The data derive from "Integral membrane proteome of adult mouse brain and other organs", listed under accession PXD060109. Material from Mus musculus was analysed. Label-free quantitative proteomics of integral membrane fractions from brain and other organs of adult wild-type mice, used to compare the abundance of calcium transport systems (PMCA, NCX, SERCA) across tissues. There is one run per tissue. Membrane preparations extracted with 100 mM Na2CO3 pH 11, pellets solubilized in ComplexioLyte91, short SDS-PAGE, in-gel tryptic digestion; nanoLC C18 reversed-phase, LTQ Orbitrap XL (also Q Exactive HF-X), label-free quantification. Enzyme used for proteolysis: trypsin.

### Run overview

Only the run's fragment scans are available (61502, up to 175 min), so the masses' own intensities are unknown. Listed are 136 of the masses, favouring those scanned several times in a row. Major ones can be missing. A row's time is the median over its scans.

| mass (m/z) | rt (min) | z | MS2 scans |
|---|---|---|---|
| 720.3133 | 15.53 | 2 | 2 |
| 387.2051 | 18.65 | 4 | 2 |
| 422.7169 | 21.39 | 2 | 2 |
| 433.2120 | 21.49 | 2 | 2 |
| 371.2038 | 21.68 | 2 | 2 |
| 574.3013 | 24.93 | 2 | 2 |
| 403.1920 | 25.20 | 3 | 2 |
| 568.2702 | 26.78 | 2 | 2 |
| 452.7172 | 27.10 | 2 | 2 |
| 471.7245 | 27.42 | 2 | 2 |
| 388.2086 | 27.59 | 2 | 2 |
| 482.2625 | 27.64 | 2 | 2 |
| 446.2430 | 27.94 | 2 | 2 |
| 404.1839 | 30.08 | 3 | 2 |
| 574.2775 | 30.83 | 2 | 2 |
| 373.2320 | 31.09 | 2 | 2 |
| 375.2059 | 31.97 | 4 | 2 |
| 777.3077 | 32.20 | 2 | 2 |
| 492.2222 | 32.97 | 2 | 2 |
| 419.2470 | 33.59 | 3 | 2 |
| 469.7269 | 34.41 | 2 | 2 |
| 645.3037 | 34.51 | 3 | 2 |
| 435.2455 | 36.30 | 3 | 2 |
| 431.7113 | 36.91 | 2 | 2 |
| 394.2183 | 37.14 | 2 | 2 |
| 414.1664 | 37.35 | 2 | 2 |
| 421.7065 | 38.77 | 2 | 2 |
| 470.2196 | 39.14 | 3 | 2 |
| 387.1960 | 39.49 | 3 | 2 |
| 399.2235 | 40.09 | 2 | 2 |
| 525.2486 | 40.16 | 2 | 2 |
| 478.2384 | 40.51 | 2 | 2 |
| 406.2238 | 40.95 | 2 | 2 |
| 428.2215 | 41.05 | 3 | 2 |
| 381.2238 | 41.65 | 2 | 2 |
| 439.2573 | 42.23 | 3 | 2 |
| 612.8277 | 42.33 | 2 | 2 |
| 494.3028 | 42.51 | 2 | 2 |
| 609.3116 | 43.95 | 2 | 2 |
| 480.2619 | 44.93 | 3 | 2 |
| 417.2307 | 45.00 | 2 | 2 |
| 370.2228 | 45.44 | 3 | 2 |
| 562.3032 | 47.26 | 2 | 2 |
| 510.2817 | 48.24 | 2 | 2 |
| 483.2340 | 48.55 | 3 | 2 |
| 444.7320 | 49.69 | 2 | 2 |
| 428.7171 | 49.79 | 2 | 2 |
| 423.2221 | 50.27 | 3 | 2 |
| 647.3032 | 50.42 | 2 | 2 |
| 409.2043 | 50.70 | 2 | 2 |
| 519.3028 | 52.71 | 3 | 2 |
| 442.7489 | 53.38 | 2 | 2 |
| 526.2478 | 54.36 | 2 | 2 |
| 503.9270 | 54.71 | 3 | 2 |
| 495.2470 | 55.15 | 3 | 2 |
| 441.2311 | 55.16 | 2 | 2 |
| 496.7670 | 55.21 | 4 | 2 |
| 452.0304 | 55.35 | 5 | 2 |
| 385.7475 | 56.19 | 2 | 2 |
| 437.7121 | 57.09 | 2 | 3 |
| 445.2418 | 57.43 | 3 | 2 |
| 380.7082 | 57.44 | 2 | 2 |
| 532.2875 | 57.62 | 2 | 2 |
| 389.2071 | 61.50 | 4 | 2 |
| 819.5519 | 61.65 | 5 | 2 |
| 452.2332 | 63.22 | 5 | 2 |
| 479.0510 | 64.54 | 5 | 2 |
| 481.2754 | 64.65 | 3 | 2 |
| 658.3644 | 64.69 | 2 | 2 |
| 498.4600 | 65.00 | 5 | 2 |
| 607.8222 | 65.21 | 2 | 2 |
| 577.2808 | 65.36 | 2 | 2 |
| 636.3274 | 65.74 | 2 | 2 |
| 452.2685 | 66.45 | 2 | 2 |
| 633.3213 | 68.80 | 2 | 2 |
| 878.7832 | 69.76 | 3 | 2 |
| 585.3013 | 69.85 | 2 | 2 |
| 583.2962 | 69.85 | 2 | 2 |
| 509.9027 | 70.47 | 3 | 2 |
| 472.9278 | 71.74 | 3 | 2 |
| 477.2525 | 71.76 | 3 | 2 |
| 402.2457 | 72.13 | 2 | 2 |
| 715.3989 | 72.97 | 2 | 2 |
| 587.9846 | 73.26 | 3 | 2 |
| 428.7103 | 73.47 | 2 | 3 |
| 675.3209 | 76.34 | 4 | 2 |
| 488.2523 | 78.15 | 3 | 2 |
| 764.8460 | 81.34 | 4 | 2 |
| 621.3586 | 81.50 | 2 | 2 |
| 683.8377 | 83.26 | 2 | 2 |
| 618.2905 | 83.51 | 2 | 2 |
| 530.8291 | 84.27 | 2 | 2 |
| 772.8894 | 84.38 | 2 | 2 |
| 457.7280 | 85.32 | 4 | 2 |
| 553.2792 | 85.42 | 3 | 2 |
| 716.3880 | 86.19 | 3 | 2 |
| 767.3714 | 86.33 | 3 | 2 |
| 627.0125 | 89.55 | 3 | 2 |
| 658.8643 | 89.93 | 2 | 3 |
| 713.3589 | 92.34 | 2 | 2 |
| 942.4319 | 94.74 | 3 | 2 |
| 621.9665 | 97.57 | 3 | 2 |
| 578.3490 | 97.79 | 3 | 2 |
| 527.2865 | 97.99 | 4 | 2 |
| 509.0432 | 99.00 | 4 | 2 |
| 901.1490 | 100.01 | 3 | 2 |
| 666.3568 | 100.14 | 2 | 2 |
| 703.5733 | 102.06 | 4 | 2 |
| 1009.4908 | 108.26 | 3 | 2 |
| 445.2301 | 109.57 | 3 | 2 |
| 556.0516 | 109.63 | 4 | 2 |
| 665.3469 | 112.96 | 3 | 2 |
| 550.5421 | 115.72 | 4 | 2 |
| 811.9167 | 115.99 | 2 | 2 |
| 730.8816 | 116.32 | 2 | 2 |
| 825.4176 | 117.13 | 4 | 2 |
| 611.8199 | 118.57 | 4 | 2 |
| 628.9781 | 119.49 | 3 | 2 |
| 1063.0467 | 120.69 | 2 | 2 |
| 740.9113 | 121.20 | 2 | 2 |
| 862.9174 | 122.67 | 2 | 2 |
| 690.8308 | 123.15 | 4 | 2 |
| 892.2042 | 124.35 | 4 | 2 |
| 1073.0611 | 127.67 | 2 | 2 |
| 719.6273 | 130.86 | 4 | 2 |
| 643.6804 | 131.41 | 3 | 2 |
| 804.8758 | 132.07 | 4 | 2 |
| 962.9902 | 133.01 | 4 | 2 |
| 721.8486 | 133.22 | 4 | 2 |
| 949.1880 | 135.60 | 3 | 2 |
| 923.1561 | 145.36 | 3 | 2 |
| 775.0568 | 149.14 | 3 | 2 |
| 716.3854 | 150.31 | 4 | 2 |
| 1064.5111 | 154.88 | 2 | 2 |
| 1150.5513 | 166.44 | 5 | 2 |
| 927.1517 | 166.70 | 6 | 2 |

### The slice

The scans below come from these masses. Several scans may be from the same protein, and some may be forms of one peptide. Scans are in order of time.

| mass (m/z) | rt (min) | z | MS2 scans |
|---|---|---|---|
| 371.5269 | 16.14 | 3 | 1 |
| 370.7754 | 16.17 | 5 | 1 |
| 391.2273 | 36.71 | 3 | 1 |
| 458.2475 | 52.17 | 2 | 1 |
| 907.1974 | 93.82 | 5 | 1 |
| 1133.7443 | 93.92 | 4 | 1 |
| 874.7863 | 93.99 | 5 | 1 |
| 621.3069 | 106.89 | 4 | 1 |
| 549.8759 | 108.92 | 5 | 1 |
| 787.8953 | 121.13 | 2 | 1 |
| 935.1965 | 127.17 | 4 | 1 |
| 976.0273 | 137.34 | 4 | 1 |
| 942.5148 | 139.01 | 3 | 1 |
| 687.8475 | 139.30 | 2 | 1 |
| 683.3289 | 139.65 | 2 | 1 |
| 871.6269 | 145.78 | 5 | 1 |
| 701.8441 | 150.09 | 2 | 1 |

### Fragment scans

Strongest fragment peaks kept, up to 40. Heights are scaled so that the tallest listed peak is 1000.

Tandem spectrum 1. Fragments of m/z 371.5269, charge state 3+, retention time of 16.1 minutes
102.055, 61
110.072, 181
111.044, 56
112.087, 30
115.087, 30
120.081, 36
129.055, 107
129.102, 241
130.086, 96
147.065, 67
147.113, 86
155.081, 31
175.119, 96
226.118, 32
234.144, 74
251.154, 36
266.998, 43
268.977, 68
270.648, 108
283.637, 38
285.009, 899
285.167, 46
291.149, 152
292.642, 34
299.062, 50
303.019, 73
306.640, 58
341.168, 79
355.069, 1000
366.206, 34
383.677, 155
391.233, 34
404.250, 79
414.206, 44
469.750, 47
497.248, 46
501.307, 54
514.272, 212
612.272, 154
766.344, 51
Call: IM[+15.9949]VSDFGLSK (90%)
Marked peaks:
102.055, 61 (unknown)
110.072, 181 (unknown)
111.044, 56 (unknown)
112.087, 30 (unknown)
115.087, 30 (unknown)
120.081, 36 (imm F)
129.055, 107 (unknown)
129.102, 241 (y1-H2O)
130.086, 96 (y1-NH3)
147.065, 67 (unknown)
147.113, 86 (y1)
155.081, 31 (unknown)
175.119, 96 (unknown)
226.118, 32 (unknown)
234.144, 74 (y2)
251.154, 36 (unknown)
266.998, 43 (unknown)
268.977, 68 (unknown)
270.648, 108 (unknown)
283.637, 38 (unknown)
285.009, 899 (unknown)
285.167, 46 (unknown)
291.149, 152 (unknown)
292.642, 34 (unknown)
299.062, 50 (unknown)
303.019, 73 (unknown)
306.640, 58 (unknown)
341.168, 79 (unknown)
355.069, 1000 (unknown)
366.206, 34 (unknown)
383.677, 155 (unknown)
391.233, 34 (unknown)
404.250, 79 (y4)
414.206, 44 (unknown)
469.750, 47 (unknown)
497.248, 46 (unknown)
501.307, 54 (unknown)
514.272, 212 (unknown)
612.272, 154 (unknown)
766.344, 51 (b7)

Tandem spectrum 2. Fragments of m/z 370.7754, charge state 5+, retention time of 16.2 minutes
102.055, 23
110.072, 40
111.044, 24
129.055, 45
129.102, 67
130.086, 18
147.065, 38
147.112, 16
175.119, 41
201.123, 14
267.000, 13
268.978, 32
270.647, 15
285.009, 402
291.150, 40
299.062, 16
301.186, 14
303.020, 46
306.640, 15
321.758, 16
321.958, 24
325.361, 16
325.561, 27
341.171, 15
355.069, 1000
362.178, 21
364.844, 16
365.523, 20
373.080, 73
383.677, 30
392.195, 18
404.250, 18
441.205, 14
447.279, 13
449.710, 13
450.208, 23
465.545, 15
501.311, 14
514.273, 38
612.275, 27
Call: not identified

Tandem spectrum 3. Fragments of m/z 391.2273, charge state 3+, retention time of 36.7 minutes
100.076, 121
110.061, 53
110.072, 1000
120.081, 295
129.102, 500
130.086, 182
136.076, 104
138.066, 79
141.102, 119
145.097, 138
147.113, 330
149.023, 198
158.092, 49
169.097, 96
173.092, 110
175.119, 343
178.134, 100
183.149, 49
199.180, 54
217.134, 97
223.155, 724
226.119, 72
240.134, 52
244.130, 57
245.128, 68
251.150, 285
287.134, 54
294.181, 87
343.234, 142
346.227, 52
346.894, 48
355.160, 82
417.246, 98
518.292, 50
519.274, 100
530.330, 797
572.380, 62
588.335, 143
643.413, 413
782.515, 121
Call: VQDKLPTATAK (60%)
Marked peaks:
100.076, 121 (unknown)
110.061, 53 (unknown)
110.072, 1000 (unknown)
120.081, 295 (unknown)
129.102, 500 (y1-H2O)
130.086, 182 (y1-NH3)
136.076, 104 (unknown)
138.066, 79 (unknown)
141.102, 119 (unknown)
145.097, 138 (unknown)
147.113, 330 (y1)
149.023, 198 (unknown)
158.092, 49 (unknown)
169.097, 96 (unknown)
173.092, 110 (unknown)
175.119, 343 (unknown)
178.134, 100 (unknown)
183.149, 49 (unknown)
199.180, 54 (unknown)
217.134, 97 (unknown)
223.155, 724 (unknown)
226.119, 72 (unknown)
240.134, 52 (unknown)
244.130, 57 (unknown)
245.128, 68 (unknown)
251.150, 285 (unknown)
287.134, 54 (unknown)
294.181, 87 (unknown)
343.234, 142 (unknown)
346.227, 52 (unknown)
346.894, 48 (unknown)
355.160, 82 (unknown)
417.246, 98 (unknown)
518.292, 50 (unknown)
519.274, 100 (unknown)
530.330, 797 (unknown)
572.380, 62 (unknown)
588.335, 143 (y6)
643.413, 413 (unknown)
782.515, 121 (unknown)

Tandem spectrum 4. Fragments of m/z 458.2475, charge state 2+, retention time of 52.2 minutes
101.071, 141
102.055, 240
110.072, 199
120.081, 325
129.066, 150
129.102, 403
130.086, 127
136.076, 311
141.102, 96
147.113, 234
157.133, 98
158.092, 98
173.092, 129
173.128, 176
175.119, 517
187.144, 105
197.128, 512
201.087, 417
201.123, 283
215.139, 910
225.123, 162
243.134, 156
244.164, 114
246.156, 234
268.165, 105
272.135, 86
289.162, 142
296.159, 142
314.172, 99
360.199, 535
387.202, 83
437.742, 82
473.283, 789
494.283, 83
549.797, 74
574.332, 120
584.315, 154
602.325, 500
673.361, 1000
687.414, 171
Call: ELAELANR (99%)
Marked peaks:
101.071, 141 (unknown)
102.055, 240 (a1)
110.072, 199 (unknown)
120.081, 325 (unknown)
129.066, 150 (unknown)
129.102, 403 (unknown)
130.086, 127 (unknown)
136.076, 311 (unknown)
141.102, 96 (unknown)
147.113, 234 (unknown)
157.133, 98 (unknown)
158.092, 98 (y1-NH3)
173.092, 129 (int AE-CO)
173.128, 176 (unknown)
175.119, 517 (y1)
187.144, 105 (unknown)
197.128, 512 (unknown)
201.087, 417 (int AE)
201.123, 283 (unknown)
215.139, 910 (a2)
225.123, 162 (b2-H2O)
243.134, 156 (b2)
244.164, 114 (unknown)
246.156, 234 (unknown)
268.165, 105 (unknown)
272.135, 86 (y2-NH3)
289.162, 142 (y2)
296.159, 142 (b3-H2O)
314.172, 99 (b3)
360.199, 535 (y3)
387.202, 83 (unknown)
437.742, 82 (unknown)
473.283, 789 (y4)
494.283, 83 (unknown)
549.797, 74 (unknown)
574.332, 120 (unknown)
584.315, 154 (y5-H2O)
602.325, 500 (y5)
673.361, 1000 (y6)
687.414, 171 (unknown)

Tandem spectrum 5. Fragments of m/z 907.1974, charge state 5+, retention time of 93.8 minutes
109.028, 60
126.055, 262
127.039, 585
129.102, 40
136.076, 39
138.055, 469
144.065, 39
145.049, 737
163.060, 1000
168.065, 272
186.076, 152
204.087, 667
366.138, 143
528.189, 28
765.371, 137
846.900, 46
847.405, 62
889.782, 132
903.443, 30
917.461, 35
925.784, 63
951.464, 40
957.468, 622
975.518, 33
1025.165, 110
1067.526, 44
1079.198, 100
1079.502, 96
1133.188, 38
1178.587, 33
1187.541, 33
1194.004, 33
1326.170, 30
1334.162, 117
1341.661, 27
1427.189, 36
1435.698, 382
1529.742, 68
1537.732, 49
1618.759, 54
Call: no confident match

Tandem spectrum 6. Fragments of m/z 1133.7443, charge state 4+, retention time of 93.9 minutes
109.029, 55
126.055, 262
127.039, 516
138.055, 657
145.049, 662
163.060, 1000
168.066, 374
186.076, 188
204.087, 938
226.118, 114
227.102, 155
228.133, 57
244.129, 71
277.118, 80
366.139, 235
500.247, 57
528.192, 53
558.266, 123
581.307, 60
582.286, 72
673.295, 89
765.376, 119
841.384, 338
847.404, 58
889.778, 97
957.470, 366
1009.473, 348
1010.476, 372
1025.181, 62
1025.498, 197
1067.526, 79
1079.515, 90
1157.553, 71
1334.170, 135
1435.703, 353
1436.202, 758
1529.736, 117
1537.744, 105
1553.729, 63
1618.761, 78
Call: no reliable match

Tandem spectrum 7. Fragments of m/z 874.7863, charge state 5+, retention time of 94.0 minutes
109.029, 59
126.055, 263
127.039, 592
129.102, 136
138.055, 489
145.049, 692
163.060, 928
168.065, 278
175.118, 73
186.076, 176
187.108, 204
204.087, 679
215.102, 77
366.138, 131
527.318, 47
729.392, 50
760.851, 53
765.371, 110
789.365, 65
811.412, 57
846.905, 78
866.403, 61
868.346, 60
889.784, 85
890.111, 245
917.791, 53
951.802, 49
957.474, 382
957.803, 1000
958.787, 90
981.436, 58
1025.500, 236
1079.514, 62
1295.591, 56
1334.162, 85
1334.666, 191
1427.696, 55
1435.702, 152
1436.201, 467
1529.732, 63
Call: no confident match

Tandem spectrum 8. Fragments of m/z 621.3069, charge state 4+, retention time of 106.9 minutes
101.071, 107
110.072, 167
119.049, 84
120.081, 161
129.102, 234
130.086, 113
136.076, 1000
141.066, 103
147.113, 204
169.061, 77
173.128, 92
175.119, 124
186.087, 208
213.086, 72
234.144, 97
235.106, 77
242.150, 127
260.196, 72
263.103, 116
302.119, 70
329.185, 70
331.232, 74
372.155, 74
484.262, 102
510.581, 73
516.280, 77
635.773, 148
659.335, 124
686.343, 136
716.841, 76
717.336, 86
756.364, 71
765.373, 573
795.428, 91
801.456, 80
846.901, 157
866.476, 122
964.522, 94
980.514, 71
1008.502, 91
Call: ANYSLQIYPDESHYFHSVALK (99%)
Marked peaks:
101.071, 107 (imm Q)
110.072, 167 (imm H)
119.049, 84 (unknown)
120.081, 161 (imm F)
129.102, 234 (y1-H2O)
130.086, 113 (y1-NH3)
136.076, 1000 (imm Y)
141.066, 103 (unknown)
147.113, 204 (y1)
169.061, 77 (b2-NH3)
173.128, 92 (unknown)
175.119, 124 (unknown)
186.087, 208 (b2)
213.086, 72 (int PD)
234.144, 97 (unknown)
235.106, 77 (unknown)
242.150, 127 (int LQ)
260.196, 72 (y2)
263.103, 116 (unknown)
302.119, 70 (unknown)
329.185, 70 (unknown)
331.232, 74 (y3)
372.155, 74 (unknown)
484.262, 102 (unknown)
510.581, 73 (y13 3+)
516.280, 77 (unknown)
635.773, 148 (unknown)
659.335, 124 (y11 2+)
686.343, 136 (unknown)
716.841, 76 (y12 2+)
717.336, 86 (unknown)
756.364, 71 (y13-H2O 2+)
765.373, 573 (y13 2+)
795.428, 91 (unknown)
801.456, 80 (y7)
846.901, 157 (y14 2+)
866.476, 122 (unknown)
964.522, 94 (y8)
980.514, 71 (unknown)
1008.502, 91 (unknown)

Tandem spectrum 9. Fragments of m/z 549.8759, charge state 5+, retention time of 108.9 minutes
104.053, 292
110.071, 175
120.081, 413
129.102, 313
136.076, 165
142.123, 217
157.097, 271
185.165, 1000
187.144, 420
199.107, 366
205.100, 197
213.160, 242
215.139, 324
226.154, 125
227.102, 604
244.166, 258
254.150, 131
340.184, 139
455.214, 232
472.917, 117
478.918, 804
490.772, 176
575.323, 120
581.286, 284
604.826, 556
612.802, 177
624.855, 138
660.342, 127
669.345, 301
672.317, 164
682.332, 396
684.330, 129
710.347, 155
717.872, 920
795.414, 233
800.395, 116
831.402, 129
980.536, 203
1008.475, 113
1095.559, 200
Call: EPQLTSEDYGKDLVSSEALFHNHK via the M+1 peak (50%)
Marked peaks:
104.053, 292 (unknown)
110.071, 175 (imm H)
120.081, 413 (imm F)
129.102, 313 (y1-H2O)
136.076, 165 (imm Y)
142.123, 217 (unknown)
157.097, 271 (unknown)
185.165, 1000 (unknown)
187.144, 420 (unknown)
199.107, 366 (a2)
205.100, 197 (unknown)
213.160, 242 (unknown)
215.139, 324 (unknown)
226.154, 125 (unknown)
227.102, 604 (b2)
244.166, 258 (unknown)
254.150, 131 (unknown)
340.184, 139 (unknown)
455.214, 232 (unknown)
472.917, 117 (unknown)
478.918, 804 (unknown)
490.772, 176 (unknown)
575.323, 120 (unknown)
581.286, 284 (unknown)
604.826, 556 (unknown)
612.802, 177 (unknown)
624.855, 138 (unknown)
660.342, 127 (unknown)
669.345, 301 (unknown)
672.317, 164 (unknown)
682.332, 396 (y5)
684.330, 129 (unknown)
710.347, 155 (unknown)
717.872, 920 (unknown)
795.414, 233 (y6)
800.395, 116 (unknown)
831.402, 129 (unknown)
980.536, 203 (unknown)
1008.475, 113 (unknown)
1095.559, 200 (unknown)

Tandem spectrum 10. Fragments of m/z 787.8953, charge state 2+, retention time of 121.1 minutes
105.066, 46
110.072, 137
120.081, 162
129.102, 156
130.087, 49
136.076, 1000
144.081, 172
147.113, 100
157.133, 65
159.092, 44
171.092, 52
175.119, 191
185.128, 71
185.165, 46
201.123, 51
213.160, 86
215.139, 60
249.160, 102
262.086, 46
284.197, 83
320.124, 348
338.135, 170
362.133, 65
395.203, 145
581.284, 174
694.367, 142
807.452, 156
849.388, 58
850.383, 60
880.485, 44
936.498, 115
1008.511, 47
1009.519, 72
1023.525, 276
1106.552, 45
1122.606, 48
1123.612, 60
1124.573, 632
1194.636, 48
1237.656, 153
Call: SSYITSEILWGYR (99%)
Marked peaks:
105.066, 46 (unknown)
110.072, 137 (unknown)
120.081, 162 (unknown)
129.102, 156 (unknown)
130.087, 49 (unknown)
136.076, 1000 (imm Y)
144.081, 172 (unknown)
147.113, 100 (unknown)
157.133, 65 (unknown)
159.092, 44 (imm W)
171.092, 52 (unknown)
175.119, 191 (y1)
185.128, 71 (unknown)
185.165, 46 (unknown)
201.123, 51 (unknown)
213.160, 86 (unknown)
215.139, 60 (int IT)
249.160, 102 (unknown)
262.086, 46 (unknown)
284.197, 83 (unknown)
320.124, 348 (b3-H2O)
338.135, 170 (b3)
362.133, 65 (unknown)
395.203, 145 (y3)
581.284, 174 (y4)
694.367, 142 (y5)
807.452, 156 (y6)
849.388, 58 (unknown)
850.383, 60 (unknown)
880.485, 44 (unknown)
936.498, 115 (y7)
1008.511, 47 (unknown)
1009.519, 72 (unknown)
1023.525, 276 (y8)
1106.552, 45 (unknown)
1122.606, 48 (unknown)
1123.612, 60 (unknown)
1124.573, 632 (y9)
1194.636, 48 (unknown)
1237.656, 153 (y10)

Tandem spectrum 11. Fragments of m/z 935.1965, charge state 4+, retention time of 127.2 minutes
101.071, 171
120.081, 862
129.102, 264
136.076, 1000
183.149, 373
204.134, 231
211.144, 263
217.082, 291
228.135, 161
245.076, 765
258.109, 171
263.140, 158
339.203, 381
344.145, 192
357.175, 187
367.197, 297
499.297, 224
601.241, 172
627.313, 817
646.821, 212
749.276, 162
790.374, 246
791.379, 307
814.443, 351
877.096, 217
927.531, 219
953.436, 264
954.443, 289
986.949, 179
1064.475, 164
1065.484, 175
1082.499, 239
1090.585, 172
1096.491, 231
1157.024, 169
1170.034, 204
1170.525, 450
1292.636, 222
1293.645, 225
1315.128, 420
Call: DEVQEVVYFPAVDHDAESKVEC[+57.0215]TYISIDQVPR (90%)
Marked peaks:
101.071, 171 (imm Q)
120.081, 862 (imm F)
129.102, 264 (unknown)
136.076, 1000 (imm Y)
183.149, 373 (unknown)
204.134, 231 (unknown)
211.144, 263 (unknown)
217.082, 291 (a2)
228.135, 161 (int VQ)
245.076, 765 (b2)
258.109, 171 (int QE)
263.140, 158 (int VY)
339.203, 381 (unknown)
344.145, 192 (b3)
357.175, 187 (int EVQ)
367.197, 297 (unknown)
499.297, 224 (y4)
601.241, 172 (b5)
627.313, 817 (unknown)
646.821, 212 (unknown)
749.276, 162 (unknown)
790.374, 246 (unknown)
791.379, 307 (unknown)
814.443, 351 (y7)
877.096, 217 (y23 3+)
927.531, 219 (y8)
953.436, 264 (unknown)
954.443, 289 (unknown)
986.949, 179 (unknown)
1064.475, 164 (unknown)
1065.484, 175 (unknown)
1082.499, 239 (unknown)
1090.585, 172 (y9)
1096.491, 231 (unknown)
1157.024, 169 (unknown)
1170.034, 204 (unknown)
1170.525, 450 (unknown)
1292.636, 222 (unknown)
1293.645, 225 (unknown)
1315.128, 420 (y23 2+)

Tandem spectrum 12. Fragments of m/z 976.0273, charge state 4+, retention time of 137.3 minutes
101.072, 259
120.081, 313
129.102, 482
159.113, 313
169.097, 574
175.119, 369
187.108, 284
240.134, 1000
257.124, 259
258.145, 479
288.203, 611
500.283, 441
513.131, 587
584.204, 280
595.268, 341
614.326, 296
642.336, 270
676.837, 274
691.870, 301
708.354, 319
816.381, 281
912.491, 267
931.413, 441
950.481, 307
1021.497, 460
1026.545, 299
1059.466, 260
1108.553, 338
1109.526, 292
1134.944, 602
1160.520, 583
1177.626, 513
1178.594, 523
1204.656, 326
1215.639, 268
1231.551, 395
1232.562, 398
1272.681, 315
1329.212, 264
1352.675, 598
Call: VSALEDQQFLIIHATADEKIHFQHTAELITQLIK (60%)
Marked peaks:
101.072, 259 (imm Q)
120.081, 313 (imm F)
129.102, 482 (y1-H2O)
159.113, 313 (a2)
169.097, 574 (b2-H2O)
175.119, 369 (unknown)
187.108, 284 (b2)
240.134, 1000 (b3-H2O)
257.124, 259 (unknown)
258.145, 479 (b3)
288.203, 611 (unknown)
500.283, 441 (unknown)
513.131, 587 (unknown)
584.204, 280 (unknown)
595.268, 341 (unknown)
614.326, 296 (unknown)
642.336, 270 (unknown)
676.837, 274 (unknown)
691.870, 301 (unknown)
708.354, 319 (unknown)
816.381, 281 (unknown)
912.491, 267 (unknown)
931.413, 441 (unknown)
950.481, 307 (unknown)
1021.497, 460 (unknown)
1026.545, 299 (unknown)
1059.466, 260 (unknown)
1108.553, 338 (unknown)
1109.526, 292 (unknown)
1134.944, 602 (unknown)
1160.520, 583 (unknown)
1177.626, 513 (y30 3+)
1178.594, 523 (unknown)
1204.656, 326 (unknown)
1215.639, 268 (unknown)
1231.551, 395 (unknown)
1232.562, 398 (unknown)
1272.681, 315 (y22 2+)
1329.212, 264 (y23 2+)
1352.675, 598 (unknown)

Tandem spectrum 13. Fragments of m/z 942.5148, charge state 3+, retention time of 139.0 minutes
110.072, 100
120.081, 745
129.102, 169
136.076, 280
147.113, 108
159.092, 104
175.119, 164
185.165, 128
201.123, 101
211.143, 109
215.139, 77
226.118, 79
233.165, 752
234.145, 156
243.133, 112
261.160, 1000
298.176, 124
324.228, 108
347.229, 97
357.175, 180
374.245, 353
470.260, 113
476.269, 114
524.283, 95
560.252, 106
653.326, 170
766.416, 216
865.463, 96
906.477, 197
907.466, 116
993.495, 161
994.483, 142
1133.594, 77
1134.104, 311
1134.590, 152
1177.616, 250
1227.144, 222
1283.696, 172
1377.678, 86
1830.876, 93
Call: LFLVSPLIISHEINQQSPFWEISK (90%)
Marked peaks:
110.072, 100 (imm H)
120.081, 745 (imm F)
129.102, 169 (y1-H2O)
136.076, 280 (unknown)
147.113, 108 (y1)
159.092, 104 (imm W)
175.119, 164 (unknown)
185.165, 128 (unknown)
201.123, 101 (int IS)
211.143, 109 (int PL)
215.139, 77 (int EI-CO)
226.118, 79 (unknown)
233.165, 752 (a2)
234.145, 156 (y2)
243.133, 112 (int EI)
261.160, 1000 (b2)
298.176, 124 (int SPL)
324.228, 108 (int PLI)
347.229, 97 (y3)
357.175, 180 (int EIN)
374.245, 353 (b3)
470.260, 113 (unknown)
476.269, 114 (y4)
524.283, 95 (unknown)
560.252, 106 (int PFWE)
653.326, 170 (unknown)
766.416, 216 (unknown)
865.463, 96 (unknown)
906.477, 197 (y7)
907.466, 116 (unknown)
993.495, 161 (y8)
994.483, 142 (unknown)
1133.594, 77 (y19 2+)
1134.104, 311 (unknown)
1134.590, 152 (unknown)
1177.616, 250 (unknown)
1227.144, 222 (unknown)
1283.696, 172 (unknown)
1377.678, 86 (unknown)
1830.876, 93 (unknown)

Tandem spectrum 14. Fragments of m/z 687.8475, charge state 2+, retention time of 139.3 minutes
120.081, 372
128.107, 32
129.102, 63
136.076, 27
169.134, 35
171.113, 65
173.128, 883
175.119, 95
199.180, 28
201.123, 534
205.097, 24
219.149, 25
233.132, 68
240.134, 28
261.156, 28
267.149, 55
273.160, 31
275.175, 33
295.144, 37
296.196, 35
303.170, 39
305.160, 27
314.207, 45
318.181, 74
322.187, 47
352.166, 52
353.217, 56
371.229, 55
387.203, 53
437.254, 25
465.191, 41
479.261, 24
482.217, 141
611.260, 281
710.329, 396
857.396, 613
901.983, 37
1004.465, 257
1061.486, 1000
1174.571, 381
Call: SIIGFFVEC[+57.0215]FR (99%)
Marked peaks:
120.081, 372 (imm F)
128.107, 32 (unknown)
129.102, 63 (unknown)
136.076, 27 (unknown)
169.134, 35 (unknown)
171.113, 65 (int IG)
173.128, 883 (a2)
175.119, 95 (y1)
199.180, 28 (unknown)
201.123, 534 (b2)
205.097, 24 (int GF)
219.149, 25 (unknown)
233.132, 68 (unknown)
240.134, 28 (unknown)
261.156, 28 (unknown)
267.149, 55 (int FF-CO)
273.160, 31 (unknown)
275.175, 33 (unknown)
295.144, 37 (int FF)
296.196, 35 (b3-H2O)
303.170, 39 (unknown)
305.160, 27 (y2-NH3)
314.207, 45 (b3)
318.181, 74 (int IGF)
322.187, 47 (y2)
352.166, 52 (int GFF)
353.217, 56 (b4-H2O)
371.229, 55 (b4)
387.203, 53 (unknown)
437.254, 25 (unknown)
465.191, 41 (y3-NH3)
479.261, 24 (unknown)
482.217, 141 (y3)
611.260, 281 (y4)
710.329, 396 (y5)
857.396, 613 (y6)
901.983, 37 (unknown)
1004.465, 257 (y7)
1061.486, 1000 (y8)
1174.571, 381 (y9)

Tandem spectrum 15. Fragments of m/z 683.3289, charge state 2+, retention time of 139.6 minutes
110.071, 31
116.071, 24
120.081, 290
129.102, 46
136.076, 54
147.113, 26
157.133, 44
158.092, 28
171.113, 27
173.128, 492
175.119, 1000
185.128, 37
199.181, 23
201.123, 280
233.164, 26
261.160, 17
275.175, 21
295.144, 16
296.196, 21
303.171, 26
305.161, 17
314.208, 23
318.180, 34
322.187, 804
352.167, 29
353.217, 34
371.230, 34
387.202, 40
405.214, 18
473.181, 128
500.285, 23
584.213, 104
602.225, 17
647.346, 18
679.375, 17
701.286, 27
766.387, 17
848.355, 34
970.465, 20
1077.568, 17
Relative to scan 14, the neutral mass is about 9.04 Da lighter. Recurring here: that scan's b2, b3, b4, y1 and y2. Moved by the same mass: scan 14's y3 to 473.181, y4 to 602.225, y5 to 701.286, y6 to 848.355.
Call: SIIGFFVEC[+47.9847]FR (90%)
Marked peaks:
110.071, 31 (unknown)
116.071, 24 (unknown)
120.081, 290 (imm F)
129.102, 46 (unknown)
136.076, 54 (unknown)
147.113, 26 (unknown)
157.133, 44 (unknown)
158.092, 28 (y1-NH3)
171.113, 27 (int IG)
173.128, 492 (a2)
175.119, 1000 (y1)
185.128, 37 (unknown)
199.181, 23 (unknown)
201.123, 280 (b2)
233.164, 26 (unknown)
261.160, 17 (unknown)
275.175, 21 (unknown)
295.144, 16 (int FF)
296.196, 21 (b3-H2O)
303.171, 26 (unknown)
305.161, 17 (y2-NH3)
314.208, 23 (b3)
318.180, 34 (int IGF)
322.187, 804 (y2)
352.167, 29 (int GFF)
353.217, 34 (b4-H2O)
371.230, 34 (b4)
387.202, 40 (unknown)
405.214, 18 (unknown)
473.181, 128 (y3)
500.285, 23 (b5-H2O)
584.213, 104 (y4-H2O)
602.225, 17 (y4)
647.346, 18 (unknown)
679.375, 17 (unknown)
701.286, 27 (y5)
766.387, 17 (unknown)
848.355, 34 (y6)
970.465, 20 (unknown)
1077.568, 17 (unknown)

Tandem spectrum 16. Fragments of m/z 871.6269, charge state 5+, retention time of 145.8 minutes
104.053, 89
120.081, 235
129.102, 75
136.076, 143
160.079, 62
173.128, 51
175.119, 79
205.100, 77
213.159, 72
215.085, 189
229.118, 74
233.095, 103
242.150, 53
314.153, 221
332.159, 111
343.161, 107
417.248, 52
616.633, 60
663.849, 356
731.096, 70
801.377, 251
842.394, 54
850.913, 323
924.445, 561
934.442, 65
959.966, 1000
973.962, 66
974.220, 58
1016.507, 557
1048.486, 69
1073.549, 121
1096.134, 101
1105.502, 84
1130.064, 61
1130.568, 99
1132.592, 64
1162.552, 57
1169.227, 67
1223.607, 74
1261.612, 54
Call: MTVLQNYFEQNRDEVLDNLLAFVC[+57.0215]DIRPEIHENYR (90%)
Marked peaks:
104.053, 89 (imm M)
120.081, 235 (imm F)
129.102, 75 (unknown)
136.076, 143 (imm Y)
160.079, 62 (unknown)
173.128, 51 (unknown)
175.119, 79 (y1)
205.100, 77 (a2)
213.159, 72 (int VL)
215.085, 189 (b2-H2O)
229.118, 74 (int EV)
233.095, 103 (b2)
242.150, 53 (int LQ)
314.153, 221 (b3-H2O)
332.159, 111 (b3)
343.161, 107 (int LDN)
417.248, 52 (unknown)
616.633, 60 (y14 3+)
663.849, 356 (y10 2+)
731.096, 70 (unknown)
801.377, 251 (y12 2+)
842.394, 54 (y13-NH3 2+)
850.913, 323 (y13 2+)
924.445, 561 (y14 2+)
934.442, 65 (b15 2+)
959.966, 1000 (y15 2+)
973.962, 66 (unknown)
974.220, 58 (unknown)
1016.507, 557 (y16 2+)
1048.486, 69 (b17 2+)
1073.549, 121 (unknown)
1096.134, 101 (unknown)
1105.502, 84 (b18 2+)
1130.064, 61 (y18 2+)
1130.568, 99 (y18 2+ 13C)
1132.592, 64 (unknown)
1162.552, 57 (unknown)
1169.227, 67 (unknown)
1223.607, 74 (unknown)
1261.612, 54 (unknown)

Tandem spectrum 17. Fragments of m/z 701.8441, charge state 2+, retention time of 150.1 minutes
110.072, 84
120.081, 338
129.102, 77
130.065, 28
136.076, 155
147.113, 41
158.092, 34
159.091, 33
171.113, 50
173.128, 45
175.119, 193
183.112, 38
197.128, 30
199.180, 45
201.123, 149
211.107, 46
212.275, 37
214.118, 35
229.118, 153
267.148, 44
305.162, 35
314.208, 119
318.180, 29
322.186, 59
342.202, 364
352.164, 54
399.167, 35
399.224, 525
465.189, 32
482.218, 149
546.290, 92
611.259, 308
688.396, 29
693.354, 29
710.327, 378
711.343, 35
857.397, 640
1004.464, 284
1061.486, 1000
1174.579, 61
Relative to scan 14, this peptide measures about 27.99 Da heavier. Shared peaks include that scan's y2, y3, y4, y5, y6, y7, y8 and y9. Moved by the same mass: that scan's b2 to 229.118, b3 to 342.202, b4 to 399.224.
Call: [+27.9949]-SIIGFFVEC[+57.0215]FR (90%)
Marked peaks:
110.072, 84 (unknown)
120.081, 338 (imm F)
129.102, 77 (unknown)
130.065, 28 (unknown)
136.076, 155 (unknown)
147.113, 41 (unknown)
158.092, 34 (y1-NH3)
159.091, 33 (unknown)
171.113, 50 (int IG)
173.128, 45 (unknown)
175.119, 193 (y1)
183.112, 38 (unknown)
197.128, 30 (unknown)
199.180, 45 (unknown)
201.123, 149 (a2)
211.107, 46 (b2-H2O)
212.275, 37 (unknown)
214.118, 35 (unknown)
229.118, 153 (b2)
267.148, 44 (unknown)
305.162, 35 (y2-NH3)
314.208, 119 (a3)
318.180, 29 (int IGF)
322.186, 59 (y2)
342.202, 364 (b3)
352.164, 54 (int GFF)
399.167, 35 (unknown)
399.224, 525 (b4)
465.189, 32 (y3-NH3)
482.218, 149 (y3)
546.290, 92 (b5)
611.259, 308 (y4)
688.396, 29 (unknown)
693.354, 29 (b6)
710.327, 378 (y5)
711.343, 35 (unknown)
857.397, 640 (y6)
1004.464, 284 (y7)
1061.486, 1000 (y8)
1174.579, 61 (y9)

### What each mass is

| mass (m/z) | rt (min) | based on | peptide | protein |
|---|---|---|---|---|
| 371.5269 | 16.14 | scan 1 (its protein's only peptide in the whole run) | IM[+15.9949]VSDFGLSK | Pnck (rests on one peptide) |
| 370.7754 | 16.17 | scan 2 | unknown | - |
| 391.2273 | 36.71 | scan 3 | VQDKLPTATAK (uncertain) | Dpp6, if the peptide is right |
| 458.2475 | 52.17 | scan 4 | ELAELANR | Kcnj6 |
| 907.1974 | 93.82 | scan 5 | unknown | - |
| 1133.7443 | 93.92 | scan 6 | unknown | - |
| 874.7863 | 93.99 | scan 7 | unknown | - |
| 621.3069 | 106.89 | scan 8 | ANYSLQIYPDESHYFHSVALK | Dpp6 |
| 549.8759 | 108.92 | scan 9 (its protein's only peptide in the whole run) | EPQLTSEDYGKDLVSSEALFHNHK via the M+1 peak (uncertain) | Spta1, if the peptide is right (rests on one peptide) |
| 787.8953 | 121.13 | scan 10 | SSYITSEILWGYR | Kcnj6 |
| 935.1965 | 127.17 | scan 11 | DEVQEVVYFPAVDHDAESKVEC[+57.0215]TYISIDQVPR | Scrn1 |
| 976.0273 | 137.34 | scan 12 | VSALEDQQFLIIHATADEKIHFQHTAELITQLIK (uncertain) | Dpp6, if the peptide is right |
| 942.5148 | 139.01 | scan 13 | LFLVSPLIISHEINQQSPFWEISK | Kcnj6 |
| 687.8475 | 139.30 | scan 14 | SIIGFFVEC[+57.0215]FR | Dpp6 |
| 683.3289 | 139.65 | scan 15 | SIIGFFVEC[+47.9847]FR | Dpp6 |
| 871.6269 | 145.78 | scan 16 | MTVLQNYFEQNRDEVLDNLLAFVC[+57.0215]DIRPEIHENYR | Atp6v1g1 |
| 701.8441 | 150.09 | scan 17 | [+27.9949]-SIIGFFVEC[+57.0215]FR | Dpp6 |

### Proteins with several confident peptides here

- Scans 4, 10 and 13: 3 peptides of G protein-activated inward rectifier potassium channel 2 (Kcnj6, P48542). These scans cover residues 273-296, 325-337 and 371-378 of its 425 residues.
- Scans 8, 14, 15 and 17: 2 peptides of A-type potassium channel modulatory protein DPP6 (Dpp6, Q9Z218). These scans cover residues 751-771 and 777-787 of its 804 residues. Scans 3 and 12 may belong here too.